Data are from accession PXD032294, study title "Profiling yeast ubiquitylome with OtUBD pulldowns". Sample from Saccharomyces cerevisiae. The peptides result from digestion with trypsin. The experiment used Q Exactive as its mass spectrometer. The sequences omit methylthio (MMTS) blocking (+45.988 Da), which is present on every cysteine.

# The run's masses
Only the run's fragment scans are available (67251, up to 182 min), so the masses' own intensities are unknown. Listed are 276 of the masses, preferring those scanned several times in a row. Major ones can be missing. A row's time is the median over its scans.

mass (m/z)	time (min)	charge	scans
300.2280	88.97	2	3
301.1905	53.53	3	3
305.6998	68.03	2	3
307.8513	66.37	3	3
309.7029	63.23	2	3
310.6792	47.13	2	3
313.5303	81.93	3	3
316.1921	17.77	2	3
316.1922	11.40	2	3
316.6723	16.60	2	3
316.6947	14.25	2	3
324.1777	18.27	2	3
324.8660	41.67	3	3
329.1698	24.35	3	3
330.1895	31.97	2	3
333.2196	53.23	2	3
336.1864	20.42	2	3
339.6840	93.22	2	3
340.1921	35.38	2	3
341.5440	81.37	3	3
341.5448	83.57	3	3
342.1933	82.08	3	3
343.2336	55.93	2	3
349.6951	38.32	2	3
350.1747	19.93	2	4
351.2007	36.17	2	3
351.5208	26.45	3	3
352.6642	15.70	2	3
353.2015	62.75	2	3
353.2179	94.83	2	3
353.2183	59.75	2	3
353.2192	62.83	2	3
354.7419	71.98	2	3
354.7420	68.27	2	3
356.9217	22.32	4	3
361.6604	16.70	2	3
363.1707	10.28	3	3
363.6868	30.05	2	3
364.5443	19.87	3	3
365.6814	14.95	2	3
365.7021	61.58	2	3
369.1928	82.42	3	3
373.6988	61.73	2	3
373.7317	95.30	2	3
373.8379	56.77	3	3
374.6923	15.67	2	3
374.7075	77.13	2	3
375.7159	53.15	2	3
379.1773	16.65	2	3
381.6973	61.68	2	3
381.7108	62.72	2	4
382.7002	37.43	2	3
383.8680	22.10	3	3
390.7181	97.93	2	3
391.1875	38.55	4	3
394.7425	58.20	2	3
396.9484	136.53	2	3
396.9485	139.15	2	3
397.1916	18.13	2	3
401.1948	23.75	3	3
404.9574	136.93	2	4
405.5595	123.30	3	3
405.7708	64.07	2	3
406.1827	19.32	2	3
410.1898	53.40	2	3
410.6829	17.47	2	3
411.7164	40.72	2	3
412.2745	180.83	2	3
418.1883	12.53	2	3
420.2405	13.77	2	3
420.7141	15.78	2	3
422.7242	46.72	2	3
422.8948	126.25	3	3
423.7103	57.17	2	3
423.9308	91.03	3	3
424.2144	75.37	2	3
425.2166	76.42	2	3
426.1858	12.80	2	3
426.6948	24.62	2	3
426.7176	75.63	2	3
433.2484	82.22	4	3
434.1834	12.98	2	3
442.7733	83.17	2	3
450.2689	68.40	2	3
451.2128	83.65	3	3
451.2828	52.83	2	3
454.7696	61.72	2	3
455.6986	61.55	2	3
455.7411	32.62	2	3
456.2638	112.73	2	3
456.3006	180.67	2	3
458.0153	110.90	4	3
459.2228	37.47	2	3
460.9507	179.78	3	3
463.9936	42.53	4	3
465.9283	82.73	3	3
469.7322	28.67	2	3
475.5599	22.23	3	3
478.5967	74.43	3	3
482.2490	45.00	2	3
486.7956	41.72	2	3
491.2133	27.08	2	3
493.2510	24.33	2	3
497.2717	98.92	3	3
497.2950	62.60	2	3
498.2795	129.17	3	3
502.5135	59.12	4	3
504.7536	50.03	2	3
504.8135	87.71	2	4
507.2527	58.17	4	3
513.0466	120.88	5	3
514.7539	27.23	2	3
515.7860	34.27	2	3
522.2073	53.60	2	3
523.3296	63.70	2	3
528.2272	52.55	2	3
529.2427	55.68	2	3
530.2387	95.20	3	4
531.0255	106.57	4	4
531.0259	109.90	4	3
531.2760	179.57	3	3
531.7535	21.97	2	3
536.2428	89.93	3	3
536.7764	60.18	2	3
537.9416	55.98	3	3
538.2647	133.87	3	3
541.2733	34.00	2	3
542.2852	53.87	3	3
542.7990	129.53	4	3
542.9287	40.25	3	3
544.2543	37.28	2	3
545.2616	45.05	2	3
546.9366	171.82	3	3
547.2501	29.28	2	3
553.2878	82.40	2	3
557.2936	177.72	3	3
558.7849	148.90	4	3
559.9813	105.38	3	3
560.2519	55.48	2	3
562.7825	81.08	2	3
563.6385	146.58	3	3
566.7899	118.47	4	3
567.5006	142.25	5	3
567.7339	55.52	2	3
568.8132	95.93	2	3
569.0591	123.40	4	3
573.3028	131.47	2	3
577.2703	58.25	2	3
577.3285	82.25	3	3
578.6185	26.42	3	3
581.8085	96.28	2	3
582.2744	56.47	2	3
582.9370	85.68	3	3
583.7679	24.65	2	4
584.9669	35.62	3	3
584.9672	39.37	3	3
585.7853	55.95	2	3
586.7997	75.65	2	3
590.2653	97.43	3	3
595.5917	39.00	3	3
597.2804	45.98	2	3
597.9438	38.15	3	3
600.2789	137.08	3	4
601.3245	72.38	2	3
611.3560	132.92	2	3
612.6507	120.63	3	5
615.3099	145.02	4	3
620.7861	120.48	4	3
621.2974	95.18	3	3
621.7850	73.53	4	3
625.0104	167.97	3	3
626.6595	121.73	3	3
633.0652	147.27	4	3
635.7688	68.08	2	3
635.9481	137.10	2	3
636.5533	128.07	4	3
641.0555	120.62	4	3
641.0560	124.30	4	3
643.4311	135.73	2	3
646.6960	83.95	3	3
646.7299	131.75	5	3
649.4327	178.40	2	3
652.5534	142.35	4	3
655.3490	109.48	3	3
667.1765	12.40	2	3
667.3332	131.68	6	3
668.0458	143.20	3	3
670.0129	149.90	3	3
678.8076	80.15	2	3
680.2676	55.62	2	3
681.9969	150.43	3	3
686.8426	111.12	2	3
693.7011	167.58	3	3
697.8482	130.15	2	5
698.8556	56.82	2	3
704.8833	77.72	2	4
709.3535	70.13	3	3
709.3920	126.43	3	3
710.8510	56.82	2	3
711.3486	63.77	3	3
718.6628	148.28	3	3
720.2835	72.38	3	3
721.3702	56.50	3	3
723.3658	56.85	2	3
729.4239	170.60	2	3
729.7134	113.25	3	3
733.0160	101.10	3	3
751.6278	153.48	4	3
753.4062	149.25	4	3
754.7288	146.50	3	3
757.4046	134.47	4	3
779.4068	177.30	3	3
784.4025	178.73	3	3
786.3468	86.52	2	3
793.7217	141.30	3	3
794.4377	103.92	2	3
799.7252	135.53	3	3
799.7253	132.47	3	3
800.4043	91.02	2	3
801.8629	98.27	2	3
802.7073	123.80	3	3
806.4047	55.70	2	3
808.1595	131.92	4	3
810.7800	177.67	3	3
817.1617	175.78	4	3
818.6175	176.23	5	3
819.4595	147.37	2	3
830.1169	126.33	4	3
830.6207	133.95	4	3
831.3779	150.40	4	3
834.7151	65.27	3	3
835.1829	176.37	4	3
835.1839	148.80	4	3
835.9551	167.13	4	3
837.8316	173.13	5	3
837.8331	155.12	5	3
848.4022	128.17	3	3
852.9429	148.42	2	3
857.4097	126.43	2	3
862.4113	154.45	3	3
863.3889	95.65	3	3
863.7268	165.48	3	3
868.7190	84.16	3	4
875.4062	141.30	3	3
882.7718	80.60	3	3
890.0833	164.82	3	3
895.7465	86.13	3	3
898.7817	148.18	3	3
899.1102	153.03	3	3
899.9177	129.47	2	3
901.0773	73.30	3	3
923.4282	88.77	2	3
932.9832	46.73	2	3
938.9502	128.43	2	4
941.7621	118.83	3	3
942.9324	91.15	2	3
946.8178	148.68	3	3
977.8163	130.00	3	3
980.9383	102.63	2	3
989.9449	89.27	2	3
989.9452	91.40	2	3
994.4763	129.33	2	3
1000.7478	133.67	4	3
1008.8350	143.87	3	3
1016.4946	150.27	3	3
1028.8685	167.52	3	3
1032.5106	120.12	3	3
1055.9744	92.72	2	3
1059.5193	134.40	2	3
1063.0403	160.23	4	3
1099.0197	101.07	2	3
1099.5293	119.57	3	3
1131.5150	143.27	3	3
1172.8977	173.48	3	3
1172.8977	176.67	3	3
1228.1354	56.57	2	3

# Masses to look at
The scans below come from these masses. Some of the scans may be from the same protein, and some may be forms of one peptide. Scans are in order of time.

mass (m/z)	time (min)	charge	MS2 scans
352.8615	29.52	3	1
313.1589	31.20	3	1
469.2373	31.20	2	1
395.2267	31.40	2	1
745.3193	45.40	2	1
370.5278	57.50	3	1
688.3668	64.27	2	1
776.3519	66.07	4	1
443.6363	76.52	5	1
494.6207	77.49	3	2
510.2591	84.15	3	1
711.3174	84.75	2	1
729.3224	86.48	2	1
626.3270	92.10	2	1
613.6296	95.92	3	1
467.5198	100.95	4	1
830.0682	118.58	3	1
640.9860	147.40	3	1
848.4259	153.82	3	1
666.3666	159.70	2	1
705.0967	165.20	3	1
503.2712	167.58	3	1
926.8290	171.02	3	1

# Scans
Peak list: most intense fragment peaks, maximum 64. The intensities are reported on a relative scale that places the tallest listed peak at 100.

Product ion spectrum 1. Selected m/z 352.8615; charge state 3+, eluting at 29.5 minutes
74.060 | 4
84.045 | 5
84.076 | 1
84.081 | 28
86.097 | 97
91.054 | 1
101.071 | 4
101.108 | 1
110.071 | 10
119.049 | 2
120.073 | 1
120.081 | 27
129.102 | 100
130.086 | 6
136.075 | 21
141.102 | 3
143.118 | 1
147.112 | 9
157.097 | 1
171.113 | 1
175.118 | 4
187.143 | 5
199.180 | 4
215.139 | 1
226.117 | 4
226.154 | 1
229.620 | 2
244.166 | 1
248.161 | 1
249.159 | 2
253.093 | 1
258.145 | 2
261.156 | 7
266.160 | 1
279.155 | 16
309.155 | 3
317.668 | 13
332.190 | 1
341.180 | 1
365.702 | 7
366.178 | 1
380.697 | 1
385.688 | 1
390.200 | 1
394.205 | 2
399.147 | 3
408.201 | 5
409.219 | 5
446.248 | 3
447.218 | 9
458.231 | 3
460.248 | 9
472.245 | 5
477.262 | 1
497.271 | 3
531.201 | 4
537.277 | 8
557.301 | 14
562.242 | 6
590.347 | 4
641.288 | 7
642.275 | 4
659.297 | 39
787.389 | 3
What it could be:
#1 IGVKPN[Deamidated]GENK, probability 0.99
From: Long-chain-fatty-acid--CoA ligase 4 (FAA4, P47912)
Ions assigned: 74.060 is y1^2 | 84.045 is imm(E-18) | 84.081 is imm(K-17) | 86.097 is imm(L/I) | 101.108 is imm(K) | 129.102 is y1-18 | 130.086 is y1-17 | 143.118 is a2 | 147.112 is y1 | 171.113 is b2 | 261.156 is y2 | 341.180 is internal-KPN[Deamidated] | 385.688 is y7-17^2 | 390.200 is y3 | 394.205 is y7^2 | 447.218 is y4 | 472.245 is y9^2 | 562.242 is y5 | 641.288 is y6-18 | 642.275 is y6-17 | 659.297 is y6 | 787.389 is y7

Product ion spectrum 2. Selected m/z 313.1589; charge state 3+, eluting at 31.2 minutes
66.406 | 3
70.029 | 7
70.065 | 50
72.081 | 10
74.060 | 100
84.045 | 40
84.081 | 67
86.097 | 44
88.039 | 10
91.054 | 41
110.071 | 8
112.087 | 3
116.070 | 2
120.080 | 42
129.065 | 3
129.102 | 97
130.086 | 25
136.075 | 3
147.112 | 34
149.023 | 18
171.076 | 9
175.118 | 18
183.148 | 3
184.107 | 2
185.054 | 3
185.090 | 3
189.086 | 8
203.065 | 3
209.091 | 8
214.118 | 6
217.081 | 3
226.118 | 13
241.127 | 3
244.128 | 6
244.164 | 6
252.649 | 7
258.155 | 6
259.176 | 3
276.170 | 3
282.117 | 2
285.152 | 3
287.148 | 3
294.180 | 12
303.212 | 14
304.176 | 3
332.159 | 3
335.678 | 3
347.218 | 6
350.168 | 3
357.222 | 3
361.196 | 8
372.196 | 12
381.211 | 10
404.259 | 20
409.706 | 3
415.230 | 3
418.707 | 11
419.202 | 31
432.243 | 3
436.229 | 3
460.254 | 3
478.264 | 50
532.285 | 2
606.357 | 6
What it could be:
#1 TDDKPSFK, probability 0.99
From: Cystathionine beta-synthase (CYS4, P32582)
Ions assigned: 70.065 is imm(P) | 74.060 is y1^2 | 84.081 is imm(K-17) | 88.039 is imm(D) | 120.080 is imm(F) | 129.102 is y1-18 | 130.086 is y1-17 | 147.112 is y1 | 189.086 is a2 | 217.081 is b2 | 276.170 is y2-18 | 294.180 is y2 | 332.159 is internal-PSF | 361.196 is y6^2 | 381.211 is y3 | 409.706 is y7-18^2 | 418.707 is y7^2 | 460.254 is y4-18 | 478.264 is y4 | 606.357 is y5

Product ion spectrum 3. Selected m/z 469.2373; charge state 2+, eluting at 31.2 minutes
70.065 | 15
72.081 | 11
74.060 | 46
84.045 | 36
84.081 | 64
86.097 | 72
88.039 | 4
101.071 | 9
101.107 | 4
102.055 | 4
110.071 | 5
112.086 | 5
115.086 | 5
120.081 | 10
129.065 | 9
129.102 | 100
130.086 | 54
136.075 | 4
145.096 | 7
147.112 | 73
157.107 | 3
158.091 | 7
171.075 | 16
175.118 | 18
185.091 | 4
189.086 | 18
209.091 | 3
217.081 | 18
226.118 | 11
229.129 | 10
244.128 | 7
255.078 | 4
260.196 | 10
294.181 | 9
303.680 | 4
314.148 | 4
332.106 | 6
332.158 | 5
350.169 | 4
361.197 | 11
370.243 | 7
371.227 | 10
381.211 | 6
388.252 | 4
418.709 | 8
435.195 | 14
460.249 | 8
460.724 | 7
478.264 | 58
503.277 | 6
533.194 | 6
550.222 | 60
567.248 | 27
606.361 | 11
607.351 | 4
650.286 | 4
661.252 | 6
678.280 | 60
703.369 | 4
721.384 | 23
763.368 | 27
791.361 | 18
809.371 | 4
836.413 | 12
The same neutral mass as scan 2, at another charge and at about the same time. The peaks in common include scan 2's b2, y1, y2, y3, y4, y5, y6^2 and y7^2.
What it could be:
#1 TDDKPSFK, probability 0.90
From: Cystathionine beta-synthase (CYS4, P32582)
Ions assigned: 70.065 is imm(P) | 74.060 is a1 | 84.081 is imm(K-17) | 88.039 is imm(D) | 101.107 is imm(K) | 120.081 is imm(F) | 129.102 is y1-18 | 130.086 is y1-17 | 147.112 is y1 | 189.086 is a2 | 217.081 is b2 | 294.181 is y2 | 303.680 is y5^2 | 314.148 is internal-PSF-18 | 332.106 is b3 | 332.158 is internal-PSF | 361.197 is y6^2 | 381.211 is y3 | 418.709 is y7^2 | 460.249 is y4-18 | 460.724 is precursor-17^2 | 478.264 is y4 | 606.361 is y5 | 703.369 is y6-18 | 721.384 is y6 | 791.361 is b7 | 836.413 is y7

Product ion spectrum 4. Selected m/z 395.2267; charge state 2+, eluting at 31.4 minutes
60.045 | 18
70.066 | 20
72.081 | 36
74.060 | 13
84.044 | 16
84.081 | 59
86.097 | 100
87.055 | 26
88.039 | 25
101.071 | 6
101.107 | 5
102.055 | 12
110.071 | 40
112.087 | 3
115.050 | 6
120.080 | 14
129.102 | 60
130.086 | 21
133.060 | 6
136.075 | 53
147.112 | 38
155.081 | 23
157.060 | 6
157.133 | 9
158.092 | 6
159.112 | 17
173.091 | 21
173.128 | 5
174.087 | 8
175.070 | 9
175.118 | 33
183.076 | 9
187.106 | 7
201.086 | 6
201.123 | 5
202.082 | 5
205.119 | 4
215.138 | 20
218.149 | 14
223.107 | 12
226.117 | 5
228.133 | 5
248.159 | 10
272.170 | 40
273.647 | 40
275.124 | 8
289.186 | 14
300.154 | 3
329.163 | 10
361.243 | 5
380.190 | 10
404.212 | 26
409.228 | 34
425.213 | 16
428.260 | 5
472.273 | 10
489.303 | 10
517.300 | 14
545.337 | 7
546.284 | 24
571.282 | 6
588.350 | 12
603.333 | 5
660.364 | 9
What it could be:
#1 NSVQITK, probability 0.95
From: Ankyrin repeat-containing protein YAR1 (YAR1, P46683)
Ions assigned: 60.045 is imm(S) | 72.081 is imm(V) | 74.060 is imm(T) | 84.044 is imm(Q-17) | 84.081 is imm(K-17) | 86.097 is imm(L/I) | 87.055 is a1 | 101.071 is imm(Q) | 101.107 is imm(K) | 129.102 is y1-18 | 130.086 is y1-17 | 147.112 is y1 | 174.087 is a2 | 202.082 is b2 | 248.159 is y2 | 361.243 is y3 | 472.273 is y4-17 | 489.303 is y4

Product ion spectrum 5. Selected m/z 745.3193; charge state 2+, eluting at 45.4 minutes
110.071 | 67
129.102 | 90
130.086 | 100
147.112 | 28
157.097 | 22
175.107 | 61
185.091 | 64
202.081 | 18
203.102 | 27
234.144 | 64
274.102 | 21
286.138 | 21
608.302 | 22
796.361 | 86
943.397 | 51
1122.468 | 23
What it could be:
#1 TTTGDAM[Oxidation]GMNM[Oxidation]ISK, probability 0.80
#2 TTTGDAM[Oxidation]GM[Oxidation]NMISK, probability 0.05
Positional isomers that this scan does not fully resolve.
From: 3-hydroxy-3-methylglutaryl-coenzyme A reductase 1 (HMG1, P12683) (or a close relative)
Ions assigned for the leading candidate: 129.102 is y1-18 | 130.086 is y1-17 | 147.112 is y1 | 175.107 is a2 | 185.091 is b2-18 | 203.102 is b2 | 234.144 is y2 | 274.102 is internal-TGD | 286.138 is b3-18 | 608.302 is y5 | 796.361 is y7 | 943.397 is y8

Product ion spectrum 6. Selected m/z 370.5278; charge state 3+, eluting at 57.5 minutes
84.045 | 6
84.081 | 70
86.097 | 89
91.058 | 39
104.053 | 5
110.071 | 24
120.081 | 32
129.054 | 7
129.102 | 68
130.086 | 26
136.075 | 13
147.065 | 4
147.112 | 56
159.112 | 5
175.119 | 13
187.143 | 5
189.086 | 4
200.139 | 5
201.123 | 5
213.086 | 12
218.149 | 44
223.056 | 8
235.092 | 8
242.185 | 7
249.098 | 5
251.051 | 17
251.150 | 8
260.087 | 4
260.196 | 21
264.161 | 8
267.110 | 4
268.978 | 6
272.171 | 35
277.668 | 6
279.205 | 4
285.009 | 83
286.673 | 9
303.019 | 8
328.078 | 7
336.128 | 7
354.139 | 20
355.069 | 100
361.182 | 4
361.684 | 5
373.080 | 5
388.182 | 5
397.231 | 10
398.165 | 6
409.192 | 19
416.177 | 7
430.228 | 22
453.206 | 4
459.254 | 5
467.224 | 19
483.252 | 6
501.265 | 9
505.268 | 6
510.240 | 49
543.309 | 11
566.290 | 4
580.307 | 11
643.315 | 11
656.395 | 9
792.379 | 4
What it could be:
#1 LKDGSVTCIK, probability 0.99
From: 3-hydroxy-3-methylglutaryl-coenzyme A reductase 1 (HMG1, P12683)
Ions assigned: 84.081 is imm(K-17) | 86.097 is imm(L/I) | 129.102 is y1-18 | 130.086 is y1-17 | 147.112 is y1 | 242.185 is b2 | 260.087 is internal-DGS | 260.196 is y2 | 388.182 is internal-KDGS | 409.192 is y3 | 483.252 is b5-18 | 501.265 is b5 | 510.240 is y4
Another precursor seems to contribute: VSEHLLPDAK, charge 3, m/z 370.20; its peaks: 218.149 is y2 | 430.228 is y4 | 453.206 is b4 | 543.309 is y5 | 566.290 is b5 | 656.395 is y6

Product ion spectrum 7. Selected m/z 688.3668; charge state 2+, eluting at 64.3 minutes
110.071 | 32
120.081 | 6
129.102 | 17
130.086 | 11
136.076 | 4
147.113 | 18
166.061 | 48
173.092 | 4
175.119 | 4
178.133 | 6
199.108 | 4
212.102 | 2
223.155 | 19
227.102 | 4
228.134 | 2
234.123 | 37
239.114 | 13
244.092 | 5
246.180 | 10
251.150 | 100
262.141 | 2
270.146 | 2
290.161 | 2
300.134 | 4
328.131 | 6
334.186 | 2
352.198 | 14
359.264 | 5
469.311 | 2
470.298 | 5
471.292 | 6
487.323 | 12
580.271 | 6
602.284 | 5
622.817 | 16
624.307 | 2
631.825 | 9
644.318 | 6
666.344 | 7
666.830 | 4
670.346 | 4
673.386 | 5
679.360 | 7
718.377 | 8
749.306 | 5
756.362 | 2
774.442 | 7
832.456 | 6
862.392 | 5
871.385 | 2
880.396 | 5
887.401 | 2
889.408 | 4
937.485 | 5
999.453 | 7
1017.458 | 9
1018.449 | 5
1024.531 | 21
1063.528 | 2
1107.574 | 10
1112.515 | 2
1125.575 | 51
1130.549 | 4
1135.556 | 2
What it could be:
#1 IHTSYTADQLVK, probability 0.99
From: 3-hydroxy-3-methylglutaryl-coenzyme A reductase 1 (HMG1, P12683)
Ions assigned: 110.071 is imm(H) | 129.102 is y1-18 | 130.086 is y1-17 | 136.076 is imm(Y) | 147.113 is y1 | 173.092 is internal-TA | 223.155 is a2 | 239.114 is internal-HT | 244.092 is internal-DQ | 246.180 is y2 | 251.150 is b2 | 334.186 is b3-18 | 352.198 is b3 | 359.264 is y3 | 469.311 is y4-18 | 470.298 is y4-17 | 487.323 is y4 | 602.284 is b5 | 622.817 is y11-18^2 | 631.825 is y11^2 | 673.386 is y6 | 679.360 is precursor-18^2 | 756.362 is b7-18 | 774.442 is y7 | 871.385 is b8-18 | 889.408 is b8 | 937.485 is y8 | 999.453 is b9-18 | 1017.458 is b9 | 1024.531 is y9 | 1107.574 is y10-18 | 1125.575 is y10 | 1130.549 is b10

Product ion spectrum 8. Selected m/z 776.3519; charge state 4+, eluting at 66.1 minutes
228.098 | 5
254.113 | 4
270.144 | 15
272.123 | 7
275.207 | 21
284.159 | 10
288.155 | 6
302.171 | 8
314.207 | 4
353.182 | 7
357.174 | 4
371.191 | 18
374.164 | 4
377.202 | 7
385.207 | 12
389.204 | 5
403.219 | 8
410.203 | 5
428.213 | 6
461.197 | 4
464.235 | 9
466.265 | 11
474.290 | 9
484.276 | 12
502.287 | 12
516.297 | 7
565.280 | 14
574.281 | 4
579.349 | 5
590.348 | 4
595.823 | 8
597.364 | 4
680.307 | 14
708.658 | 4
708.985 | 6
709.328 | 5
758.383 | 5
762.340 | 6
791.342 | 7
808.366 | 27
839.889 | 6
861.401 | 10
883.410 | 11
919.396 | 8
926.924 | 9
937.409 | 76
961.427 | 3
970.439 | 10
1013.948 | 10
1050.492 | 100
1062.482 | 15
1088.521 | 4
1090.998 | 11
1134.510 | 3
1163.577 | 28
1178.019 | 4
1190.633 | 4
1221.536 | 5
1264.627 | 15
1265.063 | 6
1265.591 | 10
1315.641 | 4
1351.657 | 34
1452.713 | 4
What it could be:
#1 SLSSAQSSSSGPSSSSEEDDSRDIESLDKK, probability 0.99
From: 3-hydroxy-3-methylglutaryl-coenzyme A reductase 1 (HMG1, P12683)
Ions assigned: 254.113 is internal-PSS-18 | 270.144 is b3-18 | 272.123 is internal-PSS | 275.207 is y2 | 288.155 is b3 | 357.174 is b4-18 | 374.164 is internal-SSAQ | 428.213 is b5-18 | 574.281 is b6 | 590.348 is y5 | 595.823 is y10^2 | 708.658 is y19^3 | 839.889 is y14^2 | 883.410 is y15^2 | 926.924 is y16^2 | 961.427 is b11-18 | 970.439 is y17^2 | 1013.948 is y18^2 | 1062.482 is y19^2 | 1090.998 is y20^2 | 1134.510 is y21^2 | 1178.019 is y22^2 | 1190.633 is y10 | 1221.536 is y23^2 | 1265.063 is y24^2

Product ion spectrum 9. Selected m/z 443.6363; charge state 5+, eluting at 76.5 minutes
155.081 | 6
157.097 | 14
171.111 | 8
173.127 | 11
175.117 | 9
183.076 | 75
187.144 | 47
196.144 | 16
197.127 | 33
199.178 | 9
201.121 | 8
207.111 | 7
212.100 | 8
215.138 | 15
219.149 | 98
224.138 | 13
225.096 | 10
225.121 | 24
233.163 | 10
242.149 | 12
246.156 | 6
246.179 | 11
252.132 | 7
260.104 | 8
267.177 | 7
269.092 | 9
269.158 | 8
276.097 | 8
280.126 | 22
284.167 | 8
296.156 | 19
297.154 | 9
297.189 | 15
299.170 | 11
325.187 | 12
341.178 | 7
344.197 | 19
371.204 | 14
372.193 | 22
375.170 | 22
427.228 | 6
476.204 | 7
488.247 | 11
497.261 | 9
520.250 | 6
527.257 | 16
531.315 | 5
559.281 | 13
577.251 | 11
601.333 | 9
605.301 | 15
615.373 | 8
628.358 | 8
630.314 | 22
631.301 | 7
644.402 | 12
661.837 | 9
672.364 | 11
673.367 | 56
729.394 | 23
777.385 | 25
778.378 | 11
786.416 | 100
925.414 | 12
What it could be:
#1 IGVKPN[Deamidated]GENKFHIFASTSHK selected as M+2, probability 0.60
#2 IGVKPNGEN[Deamidated]KFHIFASTSHK selected as M+2, probability 0.15
From: Long-chain-fatty-acid--CoA ligase 4 (FAA4, P47912), if the peptide is right
Ions assigned for the leading candidate: 171.111 is b2 | 284.167 is y2 | 325.187 is b7-18^2 | 371.204 is y3 | 559.281 is y5 | 630.314 is y6 | 661.837 is b12^2 | 777.385 is y7

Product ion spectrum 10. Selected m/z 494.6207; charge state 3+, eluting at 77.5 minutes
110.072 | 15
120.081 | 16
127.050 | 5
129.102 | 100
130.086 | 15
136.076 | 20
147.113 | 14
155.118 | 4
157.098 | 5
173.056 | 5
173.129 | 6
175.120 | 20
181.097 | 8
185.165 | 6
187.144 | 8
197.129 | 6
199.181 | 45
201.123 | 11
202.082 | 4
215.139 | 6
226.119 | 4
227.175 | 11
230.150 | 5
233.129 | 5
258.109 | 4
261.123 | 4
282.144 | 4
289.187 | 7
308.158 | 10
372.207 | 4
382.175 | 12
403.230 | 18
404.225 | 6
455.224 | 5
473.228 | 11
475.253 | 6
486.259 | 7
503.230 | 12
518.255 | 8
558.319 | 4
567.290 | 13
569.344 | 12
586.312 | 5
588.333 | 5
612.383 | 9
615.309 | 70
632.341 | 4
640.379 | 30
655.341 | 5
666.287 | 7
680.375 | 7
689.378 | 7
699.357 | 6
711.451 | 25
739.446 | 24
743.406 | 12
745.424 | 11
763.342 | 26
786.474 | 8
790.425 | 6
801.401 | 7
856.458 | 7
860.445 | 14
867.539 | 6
What it could be:
#1 RDILAAVKPDVER, probability 0.99
From: Long-chain-fatty-acid--CoA ligase 4 (FAA4, P47912)
Ions assigned: 175.120 is y1 | 308.158 is y5^2 | 372.207 is y6^2 | 403.230 is y3 | 518.255 is y4 | 569.344 is b5 | 612.383 is a6 | 615.309 is y5 | 640.379 is b6 | 711.451 is a7 | 739.446 is b7 | 743.406 is y6 | 867.539 is b8

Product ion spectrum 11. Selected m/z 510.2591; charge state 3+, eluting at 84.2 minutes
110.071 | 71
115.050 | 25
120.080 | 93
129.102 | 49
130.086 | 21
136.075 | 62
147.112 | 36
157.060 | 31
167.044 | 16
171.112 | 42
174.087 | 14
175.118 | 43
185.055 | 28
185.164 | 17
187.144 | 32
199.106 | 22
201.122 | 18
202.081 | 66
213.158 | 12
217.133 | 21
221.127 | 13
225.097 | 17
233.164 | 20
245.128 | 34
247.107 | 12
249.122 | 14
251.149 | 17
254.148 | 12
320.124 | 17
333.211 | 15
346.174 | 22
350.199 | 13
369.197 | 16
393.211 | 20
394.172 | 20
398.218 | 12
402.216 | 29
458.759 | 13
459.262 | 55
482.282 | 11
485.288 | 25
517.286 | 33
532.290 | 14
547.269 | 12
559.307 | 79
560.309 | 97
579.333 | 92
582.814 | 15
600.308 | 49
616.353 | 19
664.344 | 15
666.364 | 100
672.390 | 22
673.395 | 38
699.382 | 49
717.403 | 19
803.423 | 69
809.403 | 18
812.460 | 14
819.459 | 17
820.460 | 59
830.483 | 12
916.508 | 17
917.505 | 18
What it could be:
#1 SNYTFLHSPLGHR, probability 0.99
From: Protein STE5 (STE5, P32917)
Ions assigned: 110.071 is imm(H) | 120.080 is imm(F) | 136.075 is imm(Y) | 171.112 is internal-LG | 174.087 is a2 | 175.118 is y1 | 185.055 is b2-17 | 202.081 is b2 | 221.127 is internal-TF-28 | 225.097 is internal-HS | 249.122 is internal-TF | 251.149 is internal-LH | 369.197 is y3 | 393.211 is y7-18^2 | 398.218 is internal-FLH | 402.216 is y7^2 | 458.759 is y8^2 | 482.282 is y4 | 532.290 is y9^2 | 579.333 is y5 | 582.814 is y10^2 | 664.344 is y11^2 | 666.364 is y6 | 803.423 is y7 | 916.508 is y8 | 917.505 is y8 isotope
Another precursor seems to contribute: TPFIPESVK, charge 2, m/z 509.28; its peaks: 147.112 is y1 | 199.106 is b2 | 333.211 is y3 | 346.174 is b3 | 559.307 is y5 | 672.390 is y6 | 819.459 is y7

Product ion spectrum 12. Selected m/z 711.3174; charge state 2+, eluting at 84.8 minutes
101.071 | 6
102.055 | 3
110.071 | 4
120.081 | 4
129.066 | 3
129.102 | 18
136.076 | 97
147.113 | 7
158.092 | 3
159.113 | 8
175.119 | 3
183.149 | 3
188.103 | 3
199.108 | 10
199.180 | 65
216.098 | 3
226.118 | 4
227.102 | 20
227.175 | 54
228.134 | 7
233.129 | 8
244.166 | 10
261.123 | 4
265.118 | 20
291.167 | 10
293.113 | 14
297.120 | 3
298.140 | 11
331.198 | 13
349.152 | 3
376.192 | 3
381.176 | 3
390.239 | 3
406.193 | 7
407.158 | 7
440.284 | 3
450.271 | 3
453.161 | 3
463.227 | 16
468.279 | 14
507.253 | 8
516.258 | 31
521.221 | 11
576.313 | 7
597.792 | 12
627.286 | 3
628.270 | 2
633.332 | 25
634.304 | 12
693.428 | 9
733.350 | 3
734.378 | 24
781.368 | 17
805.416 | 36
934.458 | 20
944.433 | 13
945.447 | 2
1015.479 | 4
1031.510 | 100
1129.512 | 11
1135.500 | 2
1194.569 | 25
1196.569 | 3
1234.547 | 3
What it could be:
#1 YENAYFIDDSGK, probability 0.99
From: Suppressor of disruption of TFIIS (SDT1, P53078)
Ions assigned: 102.055 is imm(E) | 120.081 is imm(F) | 129.102 is y1-18 | 136.076 is imm(Y) | 147.113 is y1 | 265.118 is a2 | 291.167 is y3 | 293.113 is b2 | 349.152 is internal-NAY | 406.193 is y4 | 407.158 is b3 | 521.221 is y5 | 634.304 is y6 | 781.368 is y7 | 944.433 is y8 | 1015.479 is y9 | 1129.512 is y10
Another precursor seems to contribute: LIYPEATGISSNR, charge 2, m/z 710.87; its peaks: 175.119 is y1 | 227.175 is b2 | 376.192 is y3 | 390.239 is b3 | 463.227 is y4 | 576.313 is y5 | 633.332 is y6 | 734.378 is y7 | 805.416 is y8 | 934.458 is y9 | 1031.510 is y10 | 1194.569 is y11

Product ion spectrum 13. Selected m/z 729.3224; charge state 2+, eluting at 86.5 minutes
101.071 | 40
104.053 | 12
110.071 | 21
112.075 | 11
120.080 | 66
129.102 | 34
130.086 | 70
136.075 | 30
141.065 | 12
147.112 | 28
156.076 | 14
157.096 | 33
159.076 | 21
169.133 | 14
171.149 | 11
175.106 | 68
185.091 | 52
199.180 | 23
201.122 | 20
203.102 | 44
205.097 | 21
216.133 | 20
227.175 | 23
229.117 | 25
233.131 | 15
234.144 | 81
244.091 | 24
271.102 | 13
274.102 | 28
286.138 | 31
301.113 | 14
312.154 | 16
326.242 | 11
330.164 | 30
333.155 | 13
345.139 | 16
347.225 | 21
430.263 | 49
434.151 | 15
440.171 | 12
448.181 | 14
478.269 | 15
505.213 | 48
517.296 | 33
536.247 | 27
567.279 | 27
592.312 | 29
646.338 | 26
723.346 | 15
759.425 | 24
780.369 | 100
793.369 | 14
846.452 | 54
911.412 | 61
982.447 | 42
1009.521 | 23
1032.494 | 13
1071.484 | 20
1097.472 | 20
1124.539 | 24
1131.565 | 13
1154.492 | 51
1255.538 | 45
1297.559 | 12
What it could be:
#1 TTTGDAMGMNMISK, probability 0.99
From: 3-hydroxy-3-methylglutaryl-coenzyme A reductase 1 (HMG1, P12683) (or a close relative)
Ions assigned: 104.053 is imm(M) | 129.102 is y1-18 | 130.086 is y1-17 | 141.065 is internal-TG-18 | 147.112 is y1 | 159.076 is internal-TG | 175.106 is a2 | 185.091 is b2-18 | 201.122 is internal-IS | 203.102 is b2 | 216.133 is y2-18 | 234.144 is y2 | 244.091 is internal-GDA | 274.102 is internal-TGD | 286.138 is b3-18 | 345.139 is internal-TGDA | 347.225 is y3 | 434.151 is internal-MGMN | 478.269 is y4 | 592.312 is y5 | 723.346 is y6 | 780.369 is y7 | 911.412 is y8 | 982.447 is y9 | 1097.472 is y10 | 1154.492 is y11 | 1255.538 is y12

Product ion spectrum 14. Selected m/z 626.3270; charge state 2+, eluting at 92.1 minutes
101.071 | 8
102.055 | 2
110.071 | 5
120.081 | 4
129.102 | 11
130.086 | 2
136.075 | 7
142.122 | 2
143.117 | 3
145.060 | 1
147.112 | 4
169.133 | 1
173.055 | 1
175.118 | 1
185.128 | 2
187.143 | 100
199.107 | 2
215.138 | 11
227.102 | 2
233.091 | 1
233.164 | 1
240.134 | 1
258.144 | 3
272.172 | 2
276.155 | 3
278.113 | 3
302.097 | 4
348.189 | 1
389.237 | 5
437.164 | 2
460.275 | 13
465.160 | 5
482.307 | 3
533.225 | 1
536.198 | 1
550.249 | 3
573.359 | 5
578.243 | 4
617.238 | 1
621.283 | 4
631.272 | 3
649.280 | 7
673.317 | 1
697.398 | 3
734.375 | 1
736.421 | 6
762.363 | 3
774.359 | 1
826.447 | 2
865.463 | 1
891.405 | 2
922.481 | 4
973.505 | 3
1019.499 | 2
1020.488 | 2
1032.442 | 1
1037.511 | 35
What it could be:
#1 TLN[Deamidated]GEYIALEK, probability 0.99
From: Long-chain-fatty-acid--CoA ligase 4 (FAA4, P47912) (or a close relative)
Ions assigned: 102.055 is imm(E) | 129.102 is y1-18 | 130.086 is y1-17 | 136.075 is imm(Y) | 145.060 is internal-N[Deamidated]G-28 | 147.112 is y1 | 173.055 is internal-N[Deamidated]G | 185.128 is internal-IA | 187.143 is a2 | 215.138 is b2 | 258.144 is y2-18 | 276.155 is y2 | 302.097 is internal-N[Deamidated]GE | 348.189 is internal-YIA | 389.237 is y3 | 460.275 is y4 | 465.160 is internal-N[Deamidated]GEY | 573.359 is y5 | 736.421 is y6 | 774.359 is b7-18 | 865.463 is y7 | 922.481 is y8 | 1019.499 is y9-18 | 1020.488 is y9-17 | 1037.511 is y9

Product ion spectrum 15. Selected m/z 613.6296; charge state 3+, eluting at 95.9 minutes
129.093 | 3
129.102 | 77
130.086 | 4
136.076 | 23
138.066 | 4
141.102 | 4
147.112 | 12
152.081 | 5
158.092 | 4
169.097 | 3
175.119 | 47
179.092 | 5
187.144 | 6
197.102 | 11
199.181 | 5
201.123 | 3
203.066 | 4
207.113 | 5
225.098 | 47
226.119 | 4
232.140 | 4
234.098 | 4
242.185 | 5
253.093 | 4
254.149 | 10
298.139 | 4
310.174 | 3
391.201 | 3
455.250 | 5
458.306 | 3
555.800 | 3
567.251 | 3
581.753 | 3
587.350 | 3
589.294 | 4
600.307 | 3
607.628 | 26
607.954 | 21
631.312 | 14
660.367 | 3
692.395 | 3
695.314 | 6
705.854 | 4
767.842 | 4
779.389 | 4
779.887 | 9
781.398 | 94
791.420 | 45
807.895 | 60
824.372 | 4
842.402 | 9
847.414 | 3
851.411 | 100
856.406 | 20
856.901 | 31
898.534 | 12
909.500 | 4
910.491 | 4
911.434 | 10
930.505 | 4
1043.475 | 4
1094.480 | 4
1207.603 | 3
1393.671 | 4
What it could be:
#1 HSGFGENYRPQMFIR, probability 0.99
From: Elongation factor Tu, mitochondrial (TUF1, P02992)
Ions assigned: 136.076 is imm(Y) | 158.092 is y1-17 | 175.119 is y1 | 197.102 is a2 | 225.098 is b2 | 226.119 is internal-PQ | 555.800 is y8^2 | 607.628 is precursor-18^3 | 607.954 is precursor-17^3 | 705.854 is y11^2 | 767.842 is b13-17^2 | 779.389 is y12^2 | 791.420 is y6 | 807.895 is y13^2 | 824.372 is b14-17^2 | 842.402 is y14-18^2 | 851.411 is y14^2 | 930.505 is y7-17 | 1207.603 is y9-17 | 1393.671 is y11-17

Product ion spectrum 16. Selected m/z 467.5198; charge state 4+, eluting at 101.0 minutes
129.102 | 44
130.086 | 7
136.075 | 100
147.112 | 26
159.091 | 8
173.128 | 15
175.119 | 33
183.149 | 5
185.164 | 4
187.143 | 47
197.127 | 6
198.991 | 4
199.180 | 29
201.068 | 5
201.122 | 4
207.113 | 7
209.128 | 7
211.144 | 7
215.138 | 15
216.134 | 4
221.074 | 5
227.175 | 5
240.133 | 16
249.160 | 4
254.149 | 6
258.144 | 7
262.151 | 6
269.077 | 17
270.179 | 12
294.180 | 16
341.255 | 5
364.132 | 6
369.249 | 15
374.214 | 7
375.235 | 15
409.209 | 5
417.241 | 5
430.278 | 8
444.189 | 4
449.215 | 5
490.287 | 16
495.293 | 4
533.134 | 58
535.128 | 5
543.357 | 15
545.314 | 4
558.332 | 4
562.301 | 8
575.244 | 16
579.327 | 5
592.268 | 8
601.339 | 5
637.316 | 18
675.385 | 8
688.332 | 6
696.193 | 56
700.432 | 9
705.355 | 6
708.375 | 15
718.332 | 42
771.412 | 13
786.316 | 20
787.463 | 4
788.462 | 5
What it could be: none found

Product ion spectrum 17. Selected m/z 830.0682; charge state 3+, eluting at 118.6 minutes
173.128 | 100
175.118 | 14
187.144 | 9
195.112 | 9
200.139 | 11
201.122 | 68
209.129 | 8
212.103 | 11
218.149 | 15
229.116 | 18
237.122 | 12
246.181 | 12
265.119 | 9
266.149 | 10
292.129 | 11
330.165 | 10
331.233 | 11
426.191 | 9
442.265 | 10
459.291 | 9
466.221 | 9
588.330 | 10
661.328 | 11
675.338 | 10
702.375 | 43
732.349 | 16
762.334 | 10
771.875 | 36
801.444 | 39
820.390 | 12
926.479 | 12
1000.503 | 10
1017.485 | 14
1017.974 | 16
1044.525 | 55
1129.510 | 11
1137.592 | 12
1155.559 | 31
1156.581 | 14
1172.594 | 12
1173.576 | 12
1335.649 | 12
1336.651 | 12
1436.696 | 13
What it could be:
#1 TVEYTASDLATYQNEVNEQIAK selected as M+1, probability 0.99
From: Suppressor of disruption of TFIIS (SDT1, P53078)
Ions assigned: 173.128 is a2 | 200.139 is y2-18 | 201.122 is b2 | 218.149 is y2 | 229.116 is internal-VE | 237.122 is internal-YT-28 | 265.119 is internal-YT | 292.129 is internal-YQ | 330.165 is b3 | 331.233 is y3 | 442.265 is y4-17 | 459.291 is y4 | 588.330 is y5 | 702.375 is y6 | 801.444 is y7 | 1044.525 is y9 | 1155.559 is y10-17 | 1172.594 is y10 | 1335.649 is y11 | 1336.651 is y11 isotope | 1436.696 is y12

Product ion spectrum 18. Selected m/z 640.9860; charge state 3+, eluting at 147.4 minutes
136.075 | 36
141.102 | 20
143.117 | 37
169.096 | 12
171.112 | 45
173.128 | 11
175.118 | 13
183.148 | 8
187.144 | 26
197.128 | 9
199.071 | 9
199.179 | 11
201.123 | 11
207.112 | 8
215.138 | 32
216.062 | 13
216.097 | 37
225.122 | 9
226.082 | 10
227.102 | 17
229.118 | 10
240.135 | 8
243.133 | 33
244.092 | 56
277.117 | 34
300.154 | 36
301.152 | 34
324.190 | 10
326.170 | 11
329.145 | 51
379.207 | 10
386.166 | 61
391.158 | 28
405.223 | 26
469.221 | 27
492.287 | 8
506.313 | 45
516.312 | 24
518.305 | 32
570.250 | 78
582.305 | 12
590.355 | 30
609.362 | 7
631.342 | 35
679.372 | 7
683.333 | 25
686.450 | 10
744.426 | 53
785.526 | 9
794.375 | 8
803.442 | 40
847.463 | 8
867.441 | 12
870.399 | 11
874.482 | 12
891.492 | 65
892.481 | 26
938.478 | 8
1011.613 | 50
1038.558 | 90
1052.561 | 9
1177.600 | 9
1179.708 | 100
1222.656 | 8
What it could be:
#1 LQHIQTCLAGDLLFM[Oxidation]R, probability 0.85
From: 3-hydroxy-3-methylglutaryl-coenzyme A reductase 1 (HMG1, P12683) (or a close relative)
Ions assigned: 175.118 is y1 | 225.122 is b2-17 | 379.207 is b3 | 405.223 is y3-64 | 469.221 is y3 | 492.287 is b4 | 518.305 is y4-64 | 582.305 is y4 | 803.442 is y7-64 | 867.441 is y7 | 870.399 is b7 | 938.478 is y8

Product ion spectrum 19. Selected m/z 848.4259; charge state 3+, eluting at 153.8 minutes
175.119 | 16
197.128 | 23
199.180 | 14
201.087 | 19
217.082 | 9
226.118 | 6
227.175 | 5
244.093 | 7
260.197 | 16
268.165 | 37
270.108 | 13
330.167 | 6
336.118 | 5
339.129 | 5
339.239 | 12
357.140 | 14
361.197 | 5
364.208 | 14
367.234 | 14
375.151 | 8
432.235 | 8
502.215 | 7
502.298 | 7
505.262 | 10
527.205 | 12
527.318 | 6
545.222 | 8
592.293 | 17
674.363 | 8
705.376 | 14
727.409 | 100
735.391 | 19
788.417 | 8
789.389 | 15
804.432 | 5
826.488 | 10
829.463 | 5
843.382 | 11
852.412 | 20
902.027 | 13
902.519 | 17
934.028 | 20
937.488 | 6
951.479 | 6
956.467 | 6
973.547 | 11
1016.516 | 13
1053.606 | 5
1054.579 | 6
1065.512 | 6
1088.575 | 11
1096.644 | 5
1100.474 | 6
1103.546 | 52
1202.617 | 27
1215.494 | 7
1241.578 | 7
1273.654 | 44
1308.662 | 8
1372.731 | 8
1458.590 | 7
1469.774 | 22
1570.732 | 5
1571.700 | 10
What it could be:
#1 TDITDYKVEGIGYDFVPQVLDR, probability 0.90
From: Cystathionine beta-synthase (CYS4, P32582)
Ions assigned: 175.119 is y1 | 217.082 is b2 | 330.167 is b3 | 336.118 is internal-GYD | 364.208 is y6^2 | 502.298 is y4 | 727.409 is y6 | 826.488 is y7 | 973.547 is y8 | 1065.512 is b9 | 1088.575 is y9 | 1308.662 is y11 | 1570.732 is b14

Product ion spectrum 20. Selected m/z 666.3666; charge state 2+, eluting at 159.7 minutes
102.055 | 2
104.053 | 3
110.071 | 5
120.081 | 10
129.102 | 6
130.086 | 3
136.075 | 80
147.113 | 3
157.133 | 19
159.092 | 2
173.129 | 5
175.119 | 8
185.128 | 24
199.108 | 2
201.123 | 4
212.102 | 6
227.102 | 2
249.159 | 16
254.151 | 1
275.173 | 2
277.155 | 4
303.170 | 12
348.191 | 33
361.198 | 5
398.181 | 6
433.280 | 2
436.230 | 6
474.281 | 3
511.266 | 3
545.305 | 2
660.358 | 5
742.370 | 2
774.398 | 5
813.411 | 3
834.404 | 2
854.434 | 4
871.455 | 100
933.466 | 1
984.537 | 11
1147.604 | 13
What it could be:
#1 ALYIPNWIWR, probability 0.99
From: ER lumen protein-retaining receptor (ERD2, P18414)
Ions assigned: 136.075 is imm(Y) | 157.133 is a2 | 159.092 is imm(W) | 175.119 is y1 | 185.128 is b2 | 212.102 is internal-PN | 249.159 is internal-LY-28 | 277.155 is internal-LY | 348.191 is b3 | 361.198 is y2 | 398.181 is internal-PNW | 436.230 is y6^2 | 474.281 is y3 | 511.266 is internal-IPNW | 660.358 is y4 | 774.398 is y5 | 854.434 is y6-17 | 871.455 is y6 | 984.537 is y7 | 1147.604 is y8

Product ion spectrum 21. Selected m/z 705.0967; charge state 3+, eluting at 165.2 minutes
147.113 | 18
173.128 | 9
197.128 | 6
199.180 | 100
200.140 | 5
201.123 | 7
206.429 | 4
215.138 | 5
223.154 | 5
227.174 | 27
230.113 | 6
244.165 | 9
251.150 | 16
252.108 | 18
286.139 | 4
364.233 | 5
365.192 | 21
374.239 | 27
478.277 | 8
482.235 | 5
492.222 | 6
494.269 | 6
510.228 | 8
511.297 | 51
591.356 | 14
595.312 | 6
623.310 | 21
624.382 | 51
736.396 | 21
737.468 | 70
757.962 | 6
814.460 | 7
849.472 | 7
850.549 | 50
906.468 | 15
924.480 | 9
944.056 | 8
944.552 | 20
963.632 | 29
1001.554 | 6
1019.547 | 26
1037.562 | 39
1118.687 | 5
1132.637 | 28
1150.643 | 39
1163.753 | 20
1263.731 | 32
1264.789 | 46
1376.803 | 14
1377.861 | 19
What it could be:
#1 ILGDLSHLTSILILIHNIK, probability 0.99
From: ER lumen protein-retaining receptor (ERD2, P18414)
Ions assigned: 147.113 is y1 | 173.128 is internal-LS-28 | 197.128 is internal-LT-18 | 199.180 is a2 | 201.123 is internal-LS | 215.138 is internal-LT | 223.154 is internal-HL-28 | 227.174 is b2 | 251.150 is internal-HL | 252.108 is internal-HN | 286.139 is internal-LGD | 364.233 is internal-LIH | 365.192 is internal-IHN | 374.239 is y3 | 478.277 is internal-LIHN | 494.269 is y4-17 | 511.297 is y4 | 624.382 is y5 | 736.396 is b7 | 737.468 is y6 | 757.962 is y13^2 | 849.472 is b8 | 850.549 is y7 | 944.056 is y17^2 | 963.632 is y8 | 1019.547 is b10-18 | 1037.562 is b10 | 1132.637 is b11-18 | 1150.643 is b11 | 1163.753 is y10 | 1263.731 is b12 | 1264.789 is y11 | 1376.803 is b13 | 1377.861 is y12

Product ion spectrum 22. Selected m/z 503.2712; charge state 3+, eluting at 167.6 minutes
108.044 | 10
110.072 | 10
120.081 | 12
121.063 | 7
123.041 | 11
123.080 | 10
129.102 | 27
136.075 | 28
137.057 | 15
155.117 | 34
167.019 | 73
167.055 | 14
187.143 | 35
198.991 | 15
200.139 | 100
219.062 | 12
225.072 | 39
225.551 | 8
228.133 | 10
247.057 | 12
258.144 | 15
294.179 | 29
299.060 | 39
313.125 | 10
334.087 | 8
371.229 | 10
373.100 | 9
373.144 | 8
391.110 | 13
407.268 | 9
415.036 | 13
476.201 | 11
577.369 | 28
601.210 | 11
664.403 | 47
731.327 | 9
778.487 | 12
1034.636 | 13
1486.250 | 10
What it could be:
#1 NIPCSGLLSGLIFK, probability 0.99
From: Long-chain-fatty-acid--CoA ligase 4 (FAA4, P47912)
Ions assigned: 120.081 is imm(F) | 129.102 is y1-18 | 200.139 is a2 | 228.133 is b2 | 258.144 is internal-SGL | 294.179 is y2 | 334.087 is internal-PCS | 371.229 is internal-SGLL | 391.110 is internal-PCSG | 407.268 is y3 | 577.369 is y5 | 601.210 is b6-17 | 664.403 is y6 | 731.327 is b7 | 1034.636 is y10

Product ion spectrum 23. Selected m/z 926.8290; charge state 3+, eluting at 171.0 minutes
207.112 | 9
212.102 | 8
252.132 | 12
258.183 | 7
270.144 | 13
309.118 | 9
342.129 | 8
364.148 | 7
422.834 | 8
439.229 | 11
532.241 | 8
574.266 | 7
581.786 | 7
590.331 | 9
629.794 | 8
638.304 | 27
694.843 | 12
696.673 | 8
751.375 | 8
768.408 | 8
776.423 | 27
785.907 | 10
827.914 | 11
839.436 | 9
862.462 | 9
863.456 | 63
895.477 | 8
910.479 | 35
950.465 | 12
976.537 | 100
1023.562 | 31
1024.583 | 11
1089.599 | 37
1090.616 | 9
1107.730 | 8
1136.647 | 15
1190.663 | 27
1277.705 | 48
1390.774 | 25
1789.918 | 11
What it could be:
#1 NPNIDLQHTNQLISTIISSVTNSIR, probability 0.90
From: Tubulin gamma chain (TUB4, P53378)
Ions assigned: 212.102 is b2 | 309.118 is b3-17 | 439.229 is b4 | 590.331 is y5 | 629.794 is b11-17^2 | 638.304 is b11^2 | 694.843 is b12^2 | 776.423 is y7 | 785.907 is b14-18^2 | 863.456 is y8 | 976.537 is y9 | 1190.663 is y11 | 1277.705 is y12 | 1390.774 is y13

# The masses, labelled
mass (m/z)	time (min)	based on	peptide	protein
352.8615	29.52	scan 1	IGVKPN[Deamidated]GENK	FAA4
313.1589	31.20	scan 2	TDDKPSFK	CYS4
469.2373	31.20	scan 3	TDDKPSFK	CYS4
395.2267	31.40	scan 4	NSVQITK	YAR1
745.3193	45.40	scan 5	TTTGDAM[Oxidation]GMNM[Oxidation]ISK (site uncertain)	HMG1 (or a close relative)
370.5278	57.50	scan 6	LKDGSVTCIK	HMG1
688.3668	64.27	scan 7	IHTSYTADQLVK	HMG1
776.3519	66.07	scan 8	SLSSAQSSSSGPSSSSEEDDSRDIESLDKK	HMG1
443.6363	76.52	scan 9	IGVKPN[Deamidated]GENKFHIFASTSHK selected as M+2 (uncertain)	FAA4, if the peptide is right
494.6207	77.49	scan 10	RDILAAVKPDVER	FAA4
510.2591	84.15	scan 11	SNYTFLHSPLGHR	STE5
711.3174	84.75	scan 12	YENAYFIDDSGK	SDT1
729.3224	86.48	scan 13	TTTGDAMGMNMISK	HMG1 (or a close relative)
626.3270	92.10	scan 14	TLN[Deamidated]GEYIALEK	FAA4 (or a close relative)
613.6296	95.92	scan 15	HSGFGENYRPQMFIR	TUF1
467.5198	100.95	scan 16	not assigned	-
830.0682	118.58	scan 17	TVEYTASDLATYQNEVNEQIAK selected as M+1	SDT1
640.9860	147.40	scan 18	LQHIQTCLAGDLLFM[Oxidation]R	HMG1 (or a close relative)
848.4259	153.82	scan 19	TDITDYKVEGIGYDFVPQVLDR	CYS4
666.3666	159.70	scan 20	ALYIPNWIWR	ERD2
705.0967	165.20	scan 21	ILGDLSHLTSILILIHNIK	ERD2
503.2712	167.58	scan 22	NIPCSGLLSGLIFK	FAA4
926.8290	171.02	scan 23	NPNIDLQHTNQLISTIISSVTNSIR	TUB4

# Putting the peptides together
- Scans 1, 10, 14 and 22: 4 peptides of Long-chain-fatty-acid--CoA ligase 4 (FAA4, P47912). These scans cover residues 119-128, 400-413, 556-566 and 676-688 of its 694 residues. 1 of the peptides could also come from a close relative. Scan 9 may belong here too.
- Scans 2, 3 and 19: 2 peptides of Cystathionine beta-synthase (CYS4, P32582). These scans cover residues 236-257 and 266-273 of its 507 residues.
- Scans 5, 6, 7, 8, 13 and 18: 5 peptides of 3-hydroxy-3-methylglutaryl-coenzyme A reductase 1 (HMG1, P12683). These scans cover residues 524-535, 568-597, 786-801, 804-817 and 1044-1053 of its 1054 residues. 2 of the peptides could also come from a close relative.
- Scans 12 and 17: 2 peptides of Suppressor of disruption of TFIIS (SDT1, P53078). These scans cover residues 2-23 and 220-231 of its 280 residues.
- Scans 20 and 21: 2 peptides of ER lumen protein-retaining receptor (ERD2, P18414). These scans cover residues 6-24 and 166-175 of its 219 residues.